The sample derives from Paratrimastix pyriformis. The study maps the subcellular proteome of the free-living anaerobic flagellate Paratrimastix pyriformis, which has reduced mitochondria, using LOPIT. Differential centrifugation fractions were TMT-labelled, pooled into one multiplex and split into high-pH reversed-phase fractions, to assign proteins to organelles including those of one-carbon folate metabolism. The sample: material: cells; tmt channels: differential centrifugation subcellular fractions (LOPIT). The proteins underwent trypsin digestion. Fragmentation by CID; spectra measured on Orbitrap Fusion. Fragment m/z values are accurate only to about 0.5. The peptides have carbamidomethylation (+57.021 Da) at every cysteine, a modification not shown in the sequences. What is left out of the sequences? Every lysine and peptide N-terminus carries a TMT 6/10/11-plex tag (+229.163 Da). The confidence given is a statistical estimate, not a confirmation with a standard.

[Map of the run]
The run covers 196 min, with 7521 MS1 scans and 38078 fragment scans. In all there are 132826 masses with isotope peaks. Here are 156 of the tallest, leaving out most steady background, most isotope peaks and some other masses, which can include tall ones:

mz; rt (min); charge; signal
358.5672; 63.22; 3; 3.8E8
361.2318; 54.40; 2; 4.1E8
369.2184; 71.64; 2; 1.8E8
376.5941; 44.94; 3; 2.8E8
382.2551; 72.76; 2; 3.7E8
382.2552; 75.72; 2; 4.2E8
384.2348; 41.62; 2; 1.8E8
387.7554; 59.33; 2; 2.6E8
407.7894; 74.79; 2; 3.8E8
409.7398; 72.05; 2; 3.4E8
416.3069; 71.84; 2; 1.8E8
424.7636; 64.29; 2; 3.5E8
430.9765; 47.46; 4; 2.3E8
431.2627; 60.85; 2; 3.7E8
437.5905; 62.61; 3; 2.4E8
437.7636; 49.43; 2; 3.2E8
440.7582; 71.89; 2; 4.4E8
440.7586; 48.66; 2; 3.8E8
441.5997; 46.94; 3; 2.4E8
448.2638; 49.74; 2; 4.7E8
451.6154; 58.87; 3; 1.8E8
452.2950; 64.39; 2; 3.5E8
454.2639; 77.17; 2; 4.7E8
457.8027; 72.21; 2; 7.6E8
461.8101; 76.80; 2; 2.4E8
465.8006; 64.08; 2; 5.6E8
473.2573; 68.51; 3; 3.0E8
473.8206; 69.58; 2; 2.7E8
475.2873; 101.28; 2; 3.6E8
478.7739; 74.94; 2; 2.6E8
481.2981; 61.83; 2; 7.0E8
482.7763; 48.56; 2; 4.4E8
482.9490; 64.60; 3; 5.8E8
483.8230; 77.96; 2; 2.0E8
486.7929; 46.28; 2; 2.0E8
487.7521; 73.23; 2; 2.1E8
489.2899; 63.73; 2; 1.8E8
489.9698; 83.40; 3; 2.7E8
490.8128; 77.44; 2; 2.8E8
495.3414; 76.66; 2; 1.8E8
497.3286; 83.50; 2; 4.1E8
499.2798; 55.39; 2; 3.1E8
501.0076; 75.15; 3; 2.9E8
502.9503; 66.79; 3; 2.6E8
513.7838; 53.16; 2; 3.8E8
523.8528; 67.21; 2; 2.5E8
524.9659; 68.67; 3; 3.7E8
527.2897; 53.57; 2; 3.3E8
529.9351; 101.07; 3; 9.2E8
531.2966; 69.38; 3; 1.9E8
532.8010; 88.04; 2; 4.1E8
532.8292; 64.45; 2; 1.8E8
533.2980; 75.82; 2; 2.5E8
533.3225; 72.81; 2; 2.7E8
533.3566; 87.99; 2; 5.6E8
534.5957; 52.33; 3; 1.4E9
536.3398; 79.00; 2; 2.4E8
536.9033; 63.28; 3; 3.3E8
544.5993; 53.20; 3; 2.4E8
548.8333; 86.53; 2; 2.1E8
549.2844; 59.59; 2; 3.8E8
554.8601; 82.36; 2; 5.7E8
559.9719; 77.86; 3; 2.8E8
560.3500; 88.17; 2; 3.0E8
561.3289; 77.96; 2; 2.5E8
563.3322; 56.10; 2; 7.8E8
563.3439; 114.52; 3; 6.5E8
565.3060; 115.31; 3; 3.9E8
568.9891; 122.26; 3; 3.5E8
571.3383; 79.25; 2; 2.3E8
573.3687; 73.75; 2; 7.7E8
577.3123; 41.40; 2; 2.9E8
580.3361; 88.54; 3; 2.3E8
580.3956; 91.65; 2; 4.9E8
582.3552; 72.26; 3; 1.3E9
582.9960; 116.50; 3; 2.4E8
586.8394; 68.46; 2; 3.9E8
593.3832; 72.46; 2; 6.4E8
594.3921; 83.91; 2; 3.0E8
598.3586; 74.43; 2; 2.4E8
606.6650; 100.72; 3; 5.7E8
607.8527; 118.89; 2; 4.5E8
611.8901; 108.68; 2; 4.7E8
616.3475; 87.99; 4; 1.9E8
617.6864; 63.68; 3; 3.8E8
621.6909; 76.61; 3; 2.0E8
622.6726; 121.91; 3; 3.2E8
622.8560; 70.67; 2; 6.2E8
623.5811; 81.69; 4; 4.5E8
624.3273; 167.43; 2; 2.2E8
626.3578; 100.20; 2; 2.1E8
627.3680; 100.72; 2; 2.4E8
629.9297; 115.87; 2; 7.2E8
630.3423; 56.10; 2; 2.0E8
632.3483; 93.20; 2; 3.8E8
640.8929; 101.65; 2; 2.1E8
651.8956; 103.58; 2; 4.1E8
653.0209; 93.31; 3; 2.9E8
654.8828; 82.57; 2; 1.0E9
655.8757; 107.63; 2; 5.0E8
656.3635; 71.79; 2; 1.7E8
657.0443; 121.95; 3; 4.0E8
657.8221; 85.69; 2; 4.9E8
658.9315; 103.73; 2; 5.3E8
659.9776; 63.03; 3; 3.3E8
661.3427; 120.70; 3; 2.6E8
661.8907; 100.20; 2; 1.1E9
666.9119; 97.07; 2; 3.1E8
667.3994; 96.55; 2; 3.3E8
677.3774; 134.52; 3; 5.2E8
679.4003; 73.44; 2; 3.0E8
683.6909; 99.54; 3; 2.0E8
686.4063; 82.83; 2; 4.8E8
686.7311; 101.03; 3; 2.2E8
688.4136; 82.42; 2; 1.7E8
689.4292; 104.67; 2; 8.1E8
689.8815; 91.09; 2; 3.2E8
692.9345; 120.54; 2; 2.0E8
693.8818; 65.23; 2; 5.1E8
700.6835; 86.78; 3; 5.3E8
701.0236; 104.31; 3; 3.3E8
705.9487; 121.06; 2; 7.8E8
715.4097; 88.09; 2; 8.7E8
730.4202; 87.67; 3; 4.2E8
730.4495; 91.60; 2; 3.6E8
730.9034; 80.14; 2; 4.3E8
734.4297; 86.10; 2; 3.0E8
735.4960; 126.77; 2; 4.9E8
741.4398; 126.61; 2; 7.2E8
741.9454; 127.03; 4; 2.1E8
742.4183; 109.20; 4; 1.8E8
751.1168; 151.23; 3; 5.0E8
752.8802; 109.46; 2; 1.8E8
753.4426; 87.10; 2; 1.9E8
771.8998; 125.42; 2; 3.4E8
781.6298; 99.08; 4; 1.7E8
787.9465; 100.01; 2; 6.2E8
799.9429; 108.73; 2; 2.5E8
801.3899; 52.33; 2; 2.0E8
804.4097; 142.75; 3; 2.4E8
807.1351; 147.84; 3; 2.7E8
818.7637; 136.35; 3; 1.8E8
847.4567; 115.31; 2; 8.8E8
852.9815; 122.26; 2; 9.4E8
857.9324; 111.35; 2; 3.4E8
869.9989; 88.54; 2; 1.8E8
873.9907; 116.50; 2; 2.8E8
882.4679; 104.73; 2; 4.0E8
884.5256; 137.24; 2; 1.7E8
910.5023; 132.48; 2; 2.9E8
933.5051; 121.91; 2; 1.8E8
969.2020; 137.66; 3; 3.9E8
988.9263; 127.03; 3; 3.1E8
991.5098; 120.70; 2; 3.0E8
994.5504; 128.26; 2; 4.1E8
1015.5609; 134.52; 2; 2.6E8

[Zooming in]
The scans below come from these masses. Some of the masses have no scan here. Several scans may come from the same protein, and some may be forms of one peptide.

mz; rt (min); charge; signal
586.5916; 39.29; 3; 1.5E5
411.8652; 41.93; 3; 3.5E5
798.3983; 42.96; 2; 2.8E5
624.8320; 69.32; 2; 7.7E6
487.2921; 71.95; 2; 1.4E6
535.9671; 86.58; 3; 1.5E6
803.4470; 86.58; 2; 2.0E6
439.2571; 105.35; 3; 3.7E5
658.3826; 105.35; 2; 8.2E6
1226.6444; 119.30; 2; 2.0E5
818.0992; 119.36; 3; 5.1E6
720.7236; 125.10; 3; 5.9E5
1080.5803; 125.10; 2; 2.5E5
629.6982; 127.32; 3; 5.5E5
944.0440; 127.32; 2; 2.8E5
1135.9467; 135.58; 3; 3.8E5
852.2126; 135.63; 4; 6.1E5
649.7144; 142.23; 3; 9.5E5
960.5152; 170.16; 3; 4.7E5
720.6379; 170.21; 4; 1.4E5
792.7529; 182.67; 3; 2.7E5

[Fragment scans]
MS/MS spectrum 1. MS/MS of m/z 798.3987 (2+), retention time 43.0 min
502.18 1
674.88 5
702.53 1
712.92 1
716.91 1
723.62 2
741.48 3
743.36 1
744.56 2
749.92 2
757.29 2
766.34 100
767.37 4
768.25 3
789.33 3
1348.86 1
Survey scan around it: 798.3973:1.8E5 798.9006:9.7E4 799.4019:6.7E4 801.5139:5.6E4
Fragment annotation: 741.48 [y6-H2O], 789.33 [prec-H2O^2+]
Putative peptide: SM[Oxidation]SSAQQEEVVR
Estimated confidence: 60%

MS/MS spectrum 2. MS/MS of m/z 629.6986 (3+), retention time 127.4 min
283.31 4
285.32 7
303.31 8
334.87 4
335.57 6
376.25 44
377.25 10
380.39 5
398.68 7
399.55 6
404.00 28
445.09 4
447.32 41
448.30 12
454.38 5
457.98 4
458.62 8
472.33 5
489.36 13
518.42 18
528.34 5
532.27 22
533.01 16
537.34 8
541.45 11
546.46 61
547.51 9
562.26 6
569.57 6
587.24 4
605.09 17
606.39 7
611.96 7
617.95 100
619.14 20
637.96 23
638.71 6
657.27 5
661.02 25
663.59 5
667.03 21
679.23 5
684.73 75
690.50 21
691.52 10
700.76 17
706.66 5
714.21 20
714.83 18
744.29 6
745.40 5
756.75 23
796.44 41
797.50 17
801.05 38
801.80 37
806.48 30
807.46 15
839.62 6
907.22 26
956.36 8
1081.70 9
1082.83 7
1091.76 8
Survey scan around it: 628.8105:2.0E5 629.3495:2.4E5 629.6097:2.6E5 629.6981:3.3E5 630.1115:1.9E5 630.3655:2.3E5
Fragment annotation: 376.25 [y1], 377.25 [y1 isotope], 404.00 [y4^2+], 447.32 [b6^2+], 472.33 [b2], 532.27 [b8-H2O^2+], 537.34 [y7-H2O^2+], 541.45 [b8^2+ or a3], 546.46 [y7^2+], 562.26 [y2], 663.59 [b10^2+], 796.44 [b5], 797.50 [b5 isotope], 806.48 [y4], 807.46 [y4 isotope], 1081.70 [b8], 1082.83 [b8 isotope], 1091.76 [y7]
Putative peptide: ELPVQPSTPFWK
Estimated confidence: 99%

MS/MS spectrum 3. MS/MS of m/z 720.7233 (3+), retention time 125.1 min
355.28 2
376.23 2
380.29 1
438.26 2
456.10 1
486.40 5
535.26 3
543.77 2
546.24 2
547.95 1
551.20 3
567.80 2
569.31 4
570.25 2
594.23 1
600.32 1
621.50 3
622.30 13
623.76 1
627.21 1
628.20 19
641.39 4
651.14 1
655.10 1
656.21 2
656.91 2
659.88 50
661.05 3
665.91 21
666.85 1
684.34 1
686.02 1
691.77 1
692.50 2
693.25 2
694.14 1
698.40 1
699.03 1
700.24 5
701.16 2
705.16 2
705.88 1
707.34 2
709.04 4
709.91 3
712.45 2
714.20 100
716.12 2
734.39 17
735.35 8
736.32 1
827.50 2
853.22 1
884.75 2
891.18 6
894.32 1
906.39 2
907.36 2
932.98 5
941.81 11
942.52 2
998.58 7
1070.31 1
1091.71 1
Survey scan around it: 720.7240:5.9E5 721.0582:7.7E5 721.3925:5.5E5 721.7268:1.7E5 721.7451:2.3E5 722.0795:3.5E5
Fragment annotation: 535.26 [b6^2+], 546.24 [y7^2+], 551.20 [a2], 628.20 [y8^2+], 707.34 [b3], 714.20 [b7^2+], 734.39 [y6], 735.35 [y6 isotope], 891.18 [b10^2+], 941.81 [b11^2+]
Putative peptide: YWQAQYKPEQTLF
Estimated confidence: 99%

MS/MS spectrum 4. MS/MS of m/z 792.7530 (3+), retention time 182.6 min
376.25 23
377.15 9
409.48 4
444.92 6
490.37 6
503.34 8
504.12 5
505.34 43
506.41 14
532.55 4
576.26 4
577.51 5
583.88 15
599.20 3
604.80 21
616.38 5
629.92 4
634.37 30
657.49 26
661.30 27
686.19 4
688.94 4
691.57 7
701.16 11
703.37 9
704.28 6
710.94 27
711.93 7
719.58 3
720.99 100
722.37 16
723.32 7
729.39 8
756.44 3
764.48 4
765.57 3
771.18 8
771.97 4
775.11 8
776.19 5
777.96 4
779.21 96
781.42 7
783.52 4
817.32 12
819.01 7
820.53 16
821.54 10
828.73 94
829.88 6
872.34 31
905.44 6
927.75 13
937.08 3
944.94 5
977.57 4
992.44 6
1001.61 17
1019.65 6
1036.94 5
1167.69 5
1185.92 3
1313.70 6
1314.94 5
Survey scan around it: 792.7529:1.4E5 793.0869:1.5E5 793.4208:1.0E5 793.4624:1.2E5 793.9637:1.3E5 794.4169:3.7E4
Fragment annotation: 376.25 [y1], 505.34 [y2], 506.41 [y2 isotope], 532.55 [y8^2+], 583.88 [b8^2+], 616.38 [y3-H2O], 634.37 [y3], 657.49 [b9^2+], 701.16 [b10^2+], 703.37 [y4-H2O], 729.39 [b11^2+], 779.21 [b12^2+], 817.32 [b5], 820.53 [y5], 821.54 [y5 isotope], 828.73 [b13^2+], 872.34 [b14^2+], 927.75 [b15-H2O^2+], 1019.65 [b7], 1313.70 [b9]
Putative peptide: LDM[Oxidation]VLSDFFSGVVSEEK
Estimated confidence: 99%

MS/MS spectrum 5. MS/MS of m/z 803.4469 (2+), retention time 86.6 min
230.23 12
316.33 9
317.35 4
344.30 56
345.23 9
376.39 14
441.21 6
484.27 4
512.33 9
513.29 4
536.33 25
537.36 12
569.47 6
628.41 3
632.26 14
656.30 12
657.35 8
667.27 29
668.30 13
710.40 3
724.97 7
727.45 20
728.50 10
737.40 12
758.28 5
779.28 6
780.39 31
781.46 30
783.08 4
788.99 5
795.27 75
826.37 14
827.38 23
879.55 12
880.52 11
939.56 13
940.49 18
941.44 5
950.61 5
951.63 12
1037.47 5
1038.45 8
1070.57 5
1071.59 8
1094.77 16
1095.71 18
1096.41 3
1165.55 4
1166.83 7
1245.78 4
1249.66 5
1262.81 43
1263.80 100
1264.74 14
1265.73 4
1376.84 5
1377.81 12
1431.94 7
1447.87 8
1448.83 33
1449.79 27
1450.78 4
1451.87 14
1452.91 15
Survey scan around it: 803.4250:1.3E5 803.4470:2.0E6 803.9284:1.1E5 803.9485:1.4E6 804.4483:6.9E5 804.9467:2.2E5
Fragment annotation: 316.33 [a1], 344.30 [b1], 376.39 [y1], 441.21 [b2], 484.27 [a3], 512.33 [b3], 536.33 [y2], 537.36 [y2 isotope], 569.47 [b4], 628.41 [a5], 632.26 [y10^2+], 656.30 [b5], 667.27 [y3], 668.30 [y3 isotope], 710.40 [b6-NH3], 727.45 [b6], 728.50 [b6 isotope], 780.39 [y4], 826.37 [b7], 879.55 [y5], 939.56 [b8], 950.61 [y6], 1037.47 [y7], 1070.57 [b9], 1094.77 [y8], 1165.55 [y9], 1245.78 [y10-NH3], 1262.81 [y10]
Putative peptide: NPAGSAVLMCK
Estimated confidence: 99%

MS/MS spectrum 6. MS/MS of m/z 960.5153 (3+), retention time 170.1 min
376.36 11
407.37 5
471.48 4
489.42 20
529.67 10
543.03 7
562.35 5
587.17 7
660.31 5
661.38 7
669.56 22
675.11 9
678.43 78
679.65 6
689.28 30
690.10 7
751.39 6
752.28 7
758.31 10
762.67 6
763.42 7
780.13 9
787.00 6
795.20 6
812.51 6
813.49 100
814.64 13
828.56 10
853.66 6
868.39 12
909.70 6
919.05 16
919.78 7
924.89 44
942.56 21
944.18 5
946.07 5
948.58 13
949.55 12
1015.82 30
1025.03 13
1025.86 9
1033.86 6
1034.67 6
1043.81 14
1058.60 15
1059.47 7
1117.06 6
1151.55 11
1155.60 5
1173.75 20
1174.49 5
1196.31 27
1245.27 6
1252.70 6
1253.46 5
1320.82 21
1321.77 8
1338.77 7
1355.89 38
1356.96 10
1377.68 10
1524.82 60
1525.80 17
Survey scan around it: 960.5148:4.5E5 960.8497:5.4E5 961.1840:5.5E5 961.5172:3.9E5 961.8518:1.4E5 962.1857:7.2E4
Fragment annotation: 376.36 [y1], 407.37 [y5^2+], 489.42 [y2], 669.56 [y10-H2O^2+], 678.43 [y10^2+], 689.28 [b10^2+], 752.28 [y11^2+], 813.49 [y5], 814.64 [y5 isotope], 828.56 [b5], 868.39 [b13^2+], 919.05 [b14^2+], 942.56 [y6], 1025.03 [b16-H2O^2+], 1043.81 [y7], 1058.60 [b7], 1059.47 [b7 isotope], 1155.60 [b8-H2O], 1173.75 [b8], 1196.31 [b19^2+ or y19-H2O^2+], 1320.82 [b9], 1321.77 [b9 isotope], 1338.77 [y10-NH3], 1355.89 [y10], 1356.96 [y10 isotope], 1377.68 [b10], 1524.82 [b11], 1525.80 [b11 isotope]
Putative peptide: QILDEMVDFGFPNTTEPNILK
Estimated confidence: 99%

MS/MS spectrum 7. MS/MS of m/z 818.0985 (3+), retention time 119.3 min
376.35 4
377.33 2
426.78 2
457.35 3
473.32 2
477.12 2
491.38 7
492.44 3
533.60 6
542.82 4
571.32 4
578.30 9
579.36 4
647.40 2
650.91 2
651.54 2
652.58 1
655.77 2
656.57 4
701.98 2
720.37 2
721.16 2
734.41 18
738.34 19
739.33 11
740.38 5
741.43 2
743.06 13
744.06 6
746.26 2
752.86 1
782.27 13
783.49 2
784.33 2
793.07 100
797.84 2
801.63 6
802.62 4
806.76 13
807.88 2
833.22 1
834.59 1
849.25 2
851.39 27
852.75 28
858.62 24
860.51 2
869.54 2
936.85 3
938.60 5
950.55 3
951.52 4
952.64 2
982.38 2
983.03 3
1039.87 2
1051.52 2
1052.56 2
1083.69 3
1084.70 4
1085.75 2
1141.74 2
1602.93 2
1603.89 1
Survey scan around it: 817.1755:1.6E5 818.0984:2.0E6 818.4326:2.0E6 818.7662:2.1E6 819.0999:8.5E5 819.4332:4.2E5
Fragment annotation: 376.35 [y1], 457.35 [b2], 491.38 [y2], 492.44 [y2 isotope], 571.32 [b9^2+], 578.30 [y3], 579.36 [y3 isotope], 720.37 [y4-H2O], 738.34 [y4], 739.33 [y4 isotope], 743.06 [b12-H2O^2+], 801.63 [b13^2+], 851.39 [y5], 869.54 [b6], 950.55 [y6], 1083.69 [b8]
Putative peptide: NLPSVETLGCTTVICSDK
Estimated confidence: 99%

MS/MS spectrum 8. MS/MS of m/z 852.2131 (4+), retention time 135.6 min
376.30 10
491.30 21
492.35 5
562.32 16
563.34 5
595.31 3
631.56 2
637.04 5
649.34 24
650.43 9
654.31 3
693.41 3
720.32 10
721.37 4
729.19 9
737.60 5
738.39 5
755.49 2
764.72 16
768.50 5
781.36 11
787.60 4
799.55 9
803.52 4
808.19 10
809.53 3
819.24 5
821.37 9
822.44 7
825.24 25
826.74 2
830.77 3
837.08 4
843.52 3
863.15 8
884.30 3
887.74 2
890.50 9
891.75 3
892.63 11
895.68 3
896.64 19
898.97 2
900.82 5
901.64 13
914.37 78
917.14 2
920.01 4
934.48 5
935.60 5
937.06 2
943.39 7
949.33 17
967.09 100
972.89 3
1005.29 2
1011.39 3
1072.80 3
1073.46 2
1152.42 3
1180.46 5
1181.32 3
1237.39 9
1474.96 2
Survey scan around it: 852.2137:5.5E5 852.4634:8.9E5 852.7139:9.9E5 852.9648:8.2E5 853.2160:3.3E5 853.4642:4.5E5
Fragment annotation: 376.30 [y1], 491.30 [y2], 492.35 [y2 isotope], 562.32 [y3], 563.34 [y3 isotope], 595.31 [b4-H2O], 637.04 [b11^2+], 649.34 [y4], 650.43 [y4 isotope], 720.32 [y5], 721.37 [y5 isotope], 729.19 [b13^2+], 764.72 [b14^2+], 781.36 [b6], 808.19 [b15^2+], 821.37 [y6], 890.50 [a7], 896.64 [y15^2+], 934.48 [y7], 1072.80 [b19^2+], 1474.96 [y13]
Putative peptide: AALQPAHTGPVLAASWMPDGTGILTASADK
Estimated confidence: 99%

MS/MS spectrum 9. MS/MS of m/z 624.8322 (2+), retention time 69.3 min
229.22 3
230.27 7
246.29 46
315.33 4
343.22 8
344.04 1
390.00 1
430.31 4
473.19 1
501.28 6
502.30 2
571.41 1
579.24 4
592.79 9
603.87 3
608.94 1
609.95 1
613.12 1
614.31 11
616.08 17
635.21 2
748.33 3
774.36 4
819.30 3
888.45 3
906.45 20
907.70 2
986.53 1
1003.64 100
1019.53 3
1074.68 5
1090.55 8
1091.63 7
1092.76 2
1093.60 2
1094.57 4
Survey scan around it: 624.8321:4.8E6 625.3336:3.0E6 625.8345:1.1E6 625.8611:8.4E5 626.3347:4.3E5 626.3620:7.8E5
Fragment annotation: 246.29 [y2], 315.33 [a1], 343.22 [b1], 430.31 [b2], 501.28 [b3], 502.30 [b3 isotope], 614.31 [b4], 616.08 [prec-H2O^2+], 635.21 [y5], 748.33 [y6], 774.36 [b5], 819.30 [y7], 906.45 [y8], 1003.64 [b7], 1074.68 [b8]
Putative peptide: ISALCNDAR
Estimated confidence: 99%

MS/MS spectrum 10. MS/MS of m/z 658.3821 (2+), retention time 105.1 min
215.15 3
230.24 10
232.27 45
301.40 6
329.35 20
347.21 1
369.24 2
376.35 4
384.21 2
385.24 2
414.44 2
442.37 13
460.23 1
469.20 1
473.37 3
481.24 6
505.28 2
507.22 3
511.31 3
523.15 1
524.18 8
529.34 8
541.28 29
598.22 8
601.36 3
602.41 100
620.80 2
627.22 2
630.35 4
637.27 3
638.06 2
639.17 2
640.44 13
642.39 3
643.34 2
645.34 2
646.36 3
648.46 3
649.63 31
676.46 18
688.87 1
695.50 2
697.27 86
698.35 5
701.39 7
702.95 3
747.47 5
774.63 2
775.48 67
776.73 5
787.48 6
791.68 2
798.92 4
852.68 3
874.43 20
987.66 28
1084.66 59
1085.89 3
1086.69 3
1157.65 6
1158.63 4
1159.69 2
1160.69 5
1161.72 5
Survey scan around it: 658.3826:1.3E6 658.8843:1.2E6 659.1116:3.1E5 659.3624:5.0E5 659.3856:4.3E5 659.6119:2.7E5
Fragment annotation: 215.15 [y2-NH3], 232.27 [y2], 301.40 [a1], 329.35 [b1], 347.21 [y3], 442.37 [b2], 511.31 [b3-H2O], 529.34 [b3], 541.28 [y5], 640.44 [y6], 648.46 [a4], 649.63 [prec-H2O^2+], 676.46 [b4], 775.48 [b5], 787.48 [y7], 874.43 [y8], 987.66 [y9], 1084.66 [b8]
Putative peptide: VISFVPPDGR
Estimated confidence: 99%

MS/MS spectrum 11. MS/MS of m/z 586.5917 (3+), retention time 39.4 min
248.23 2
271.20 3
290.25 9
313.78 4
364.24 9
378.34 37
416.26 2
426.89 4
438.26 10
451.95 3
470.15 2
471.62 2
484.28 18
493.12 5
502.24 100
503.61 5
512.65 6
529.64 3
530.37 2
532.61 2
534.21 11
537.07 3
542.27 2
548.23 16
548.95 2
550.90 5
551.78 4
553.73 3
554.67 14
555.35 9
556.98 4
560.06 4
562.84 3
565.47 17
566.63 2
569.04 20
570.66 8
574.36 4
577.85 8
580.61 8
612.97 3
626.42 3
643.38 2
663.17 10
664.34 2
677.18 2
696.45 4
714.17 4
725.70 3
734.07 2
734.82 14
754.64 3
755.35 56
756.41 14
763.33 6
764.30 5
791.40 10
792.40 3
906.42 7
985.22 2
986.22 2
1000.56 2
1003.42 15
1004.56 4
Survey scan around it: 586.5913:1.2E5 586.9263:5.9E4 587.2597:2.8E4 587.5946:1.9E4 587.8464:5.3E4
Fragment annotation: 290.25 [y2], 378.34 [b5^2+], 438.26 [b2], 484.28 [b7^2+], 502.24 [y9^2+], 534.21 [y4], 548.23 [b9^2+], 580.61 [prec-H2O^3+], 612.97 [b10^2+], 626.42 [b4], 663.17 [y5], 664.34 [y5 isotope], 696.45 [y13^2+], 734.82 [b12^2+], 755.35 [b5], 756.41 [b5 isotope], 791.40 [y7], 906.42 [y8], 1003.42 [y9], 1004.56 [y9 isotope]
Putative peptide: HAMGEPDGAEEDDR
Estimated confidence: 99%

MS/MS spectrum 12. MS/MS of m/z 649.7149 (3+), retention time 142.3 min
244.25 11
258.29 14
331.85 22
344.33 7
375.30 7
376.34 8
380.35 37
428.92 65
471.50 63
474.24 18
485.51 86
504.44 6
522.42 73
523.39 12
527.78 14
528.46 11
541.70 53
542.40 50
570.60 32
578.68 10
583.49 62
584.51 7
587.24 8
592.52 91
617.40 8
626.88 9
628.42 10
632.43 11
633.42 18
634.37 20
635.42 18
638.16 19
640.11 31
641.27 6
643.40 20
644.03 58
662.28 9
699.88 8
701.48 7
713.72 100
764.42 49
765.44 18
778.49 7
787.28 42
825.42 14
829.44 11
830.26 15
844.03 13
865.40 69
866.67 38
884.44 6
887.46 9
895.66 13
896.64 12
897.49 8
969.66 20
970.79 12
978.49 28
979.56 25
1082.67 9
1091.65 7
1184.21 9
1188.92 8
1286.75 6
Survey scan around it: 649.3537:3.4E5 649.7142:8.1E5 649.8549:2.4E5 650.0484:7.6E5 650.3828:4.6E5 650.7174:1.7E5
Fragment annotation: 258.29 [b2^2+], 331.85 [b3^2+], 375.30 [y3], 380.35 [b4^2+], 428.92 [b5^2+], 485.51 [b6^2+], 504.44 [y4-H2O], 522.42 [y4], 523.39 [y4 isotope], 541.70 [b7^2+], 583.49 [b8-H2O^2+], 592.52 [b8^2+], 633.42 [y5-H2O], 640.11 [b9-H2O^2+], 643.40 [y11^2+], 662.28 [b3], 713.72 [b10^2+], 764.42 [y6], 765.44 [y6 isotope], 787.28 [b11^2+], 865.40 [y7], 887.46 [b13^2+], 969.66 [b6], 970.79 [b6 isotope], 978.49 [y8], 1082.67 [b7], 1091.65 [y9], 1188.92 [y10]
Putative peptide: REFPPLLTLEFLSR
Estimated confidence: 99%

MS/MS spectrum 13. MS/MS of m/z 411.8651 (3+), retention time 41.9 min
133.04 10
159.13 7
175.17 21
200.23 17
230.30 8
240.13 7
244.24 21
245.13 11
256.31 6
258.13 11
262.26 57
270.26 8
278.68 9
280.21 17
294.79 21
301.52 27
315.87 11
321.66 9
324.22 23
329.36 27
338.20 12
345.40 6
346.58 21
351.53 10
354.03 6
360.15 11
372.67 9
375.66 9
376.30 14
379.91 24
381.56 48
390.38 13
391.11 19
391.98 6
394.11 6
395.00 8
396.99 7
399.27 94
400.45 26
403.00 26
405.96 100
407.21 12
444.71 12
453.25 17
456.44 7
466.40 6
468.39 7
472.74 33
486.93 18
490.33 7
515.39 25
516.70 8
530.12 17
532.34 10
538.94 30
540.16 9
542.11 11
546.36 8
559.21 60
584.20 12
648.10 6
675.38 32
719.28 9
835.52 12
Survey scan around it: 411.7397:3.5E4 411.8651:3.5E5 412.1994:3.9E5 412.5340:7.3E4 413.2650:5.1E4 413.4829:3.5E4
Fragment annotation: 159.13 [imm W], 175.17 [y1], 200.23 [y3^2+], 262.26 [y2], 280.21 [y4^2+], 329.36 [b1], 360.15 [y5^2+], 399.27 [y3], 400.45 [y3 isotope], 405.96 [prec-H2O^3+], 453.25 [y6^2+], 486.93 [b5^2+], 515.39 [b2], 559.21 [y4], 675.38 [b3], 719.28 [y5], 835.52 [b4]
Putative peptide: VWCCHSR
Estimated confidence: 99%

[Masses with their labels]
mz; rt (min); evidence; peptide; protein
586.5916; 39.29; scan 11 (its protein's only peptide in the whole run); HAMGEPDGAEEDDR; DUF4139 domain-containing protein (A0ABQ8UQN0) (rests on one peptide)
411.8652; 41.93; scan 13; VWCCHSR; Uncharacterized protein (A0ABQ8UEH8)
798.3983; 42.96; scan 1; SM[Oxidation]SSAQQEEVVR (uncertain); Ion-transporting P-type ATPase (A0ABQ8UTK7), if the peptide is right
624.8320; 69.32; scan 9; ISALCNDAR; Ion-transporting P-type ATPase (A0ABQ8UTK7)
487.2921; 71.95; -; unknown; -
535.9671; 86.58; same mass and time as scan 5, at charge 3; NPAGSAVLMCK; Ion-transporting P-type ATPase (A0ABQ8UTK7)
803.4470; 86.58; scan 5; NPAGSAVLMCK; Ion-transporting P-type ATPase (A0ABQ8UTK7)
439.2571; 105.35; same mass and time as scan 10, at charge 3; VISFVPPDGR; Adaptor protein complex 3 (AP-3) (A0ABQ8UDL5)
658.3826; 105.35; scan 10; VISFVPPDGR; Adaptor protein complex 3 (AP-3) (A0ABQ8UDL5)
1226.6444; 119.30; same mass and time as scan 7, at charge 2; NLPSVETLGCTTVICSDK; Ion-transporting P-type ATPase (A0ABQ8UTK7)
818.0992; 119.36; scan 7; NLPSVETLGCTTVICSDK; Ion-transporting P-type ATPase (A0ABQ8UTK7)
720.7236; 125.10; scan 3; YWQAQYKPEQTLF; Ion-transporting P-type ATPase (A0ABQ8UTK7)
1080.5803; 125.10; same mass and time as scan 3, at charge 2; YWQAQYKPEQTLF; Ion-transporting P-type ATPase (A0ABQ8UTK7)
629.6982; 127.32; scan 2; ELPVQPSTPFWK; Ion-transporting P-type ATPase (A0ABQ8UTK7)
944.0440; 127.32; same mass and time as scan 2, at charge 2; ELPVQPSTPFWK; Ion-transporting P-type ATPase (A0ABQ8UTK7)
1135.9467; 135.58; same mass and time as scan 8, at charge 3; AALQPAHTGPVLAASWMPDGTGILTASADK; Uncharacterized protein (A0ABQ8UEH8)
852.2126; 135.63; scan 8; AALQPAHTGPVLAASWMPDGTGILTASADK; Uncharacterized protein (A0ABQ8UEH8)
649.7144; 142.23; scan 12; REFPPLLTLEFLSR; Adaptor protein complex 3 (AP-3) (A0ABQ8UDL5)
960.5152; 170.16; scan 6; QILDEMVDFGFPNTTEPNILK; Adaptor protein complex 3 (AP-3) (A0ABQ8UDL5)
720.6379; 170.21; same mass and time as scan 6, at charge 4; QILDEMVDFGFPNTTEPNILK; Adaptor protein complex 3 (AP-3) (A0ABQ8UDL5)
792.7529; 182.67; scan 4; LDM[Oxidation]VLSDFFSGVVSEEK; Adaptor protein complex 3 (AP-3) (A0ABQ8UDL5)

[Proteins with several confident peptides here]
- Scans 2, 3, 5, 7 and 9: 5 peptides of Ion-transporting P-type ATPase (PAPYR_1106, A0ABQ8UTK7). These scans cover residues 27-38, 337-354, 431-439, 484-496 and 510-520 of its 1098 residues. Scan 1 may belong here too.
- Scans 4, 6, 10 and 12: 4 peptides of Adaptor protein complex 3 (AP-3) (PAPYR_9613, A0ABQ8UDL5). These scans cover residues 75-105, 115-135 and 247-256 of its 484 residues.
- Scans 8 and 13: 2 peptides of Uncharacterized protein (PAPYR_6715, A0ABQ8UEH8). These scans cover residues 66-95 and 158-164 of its 348 residues.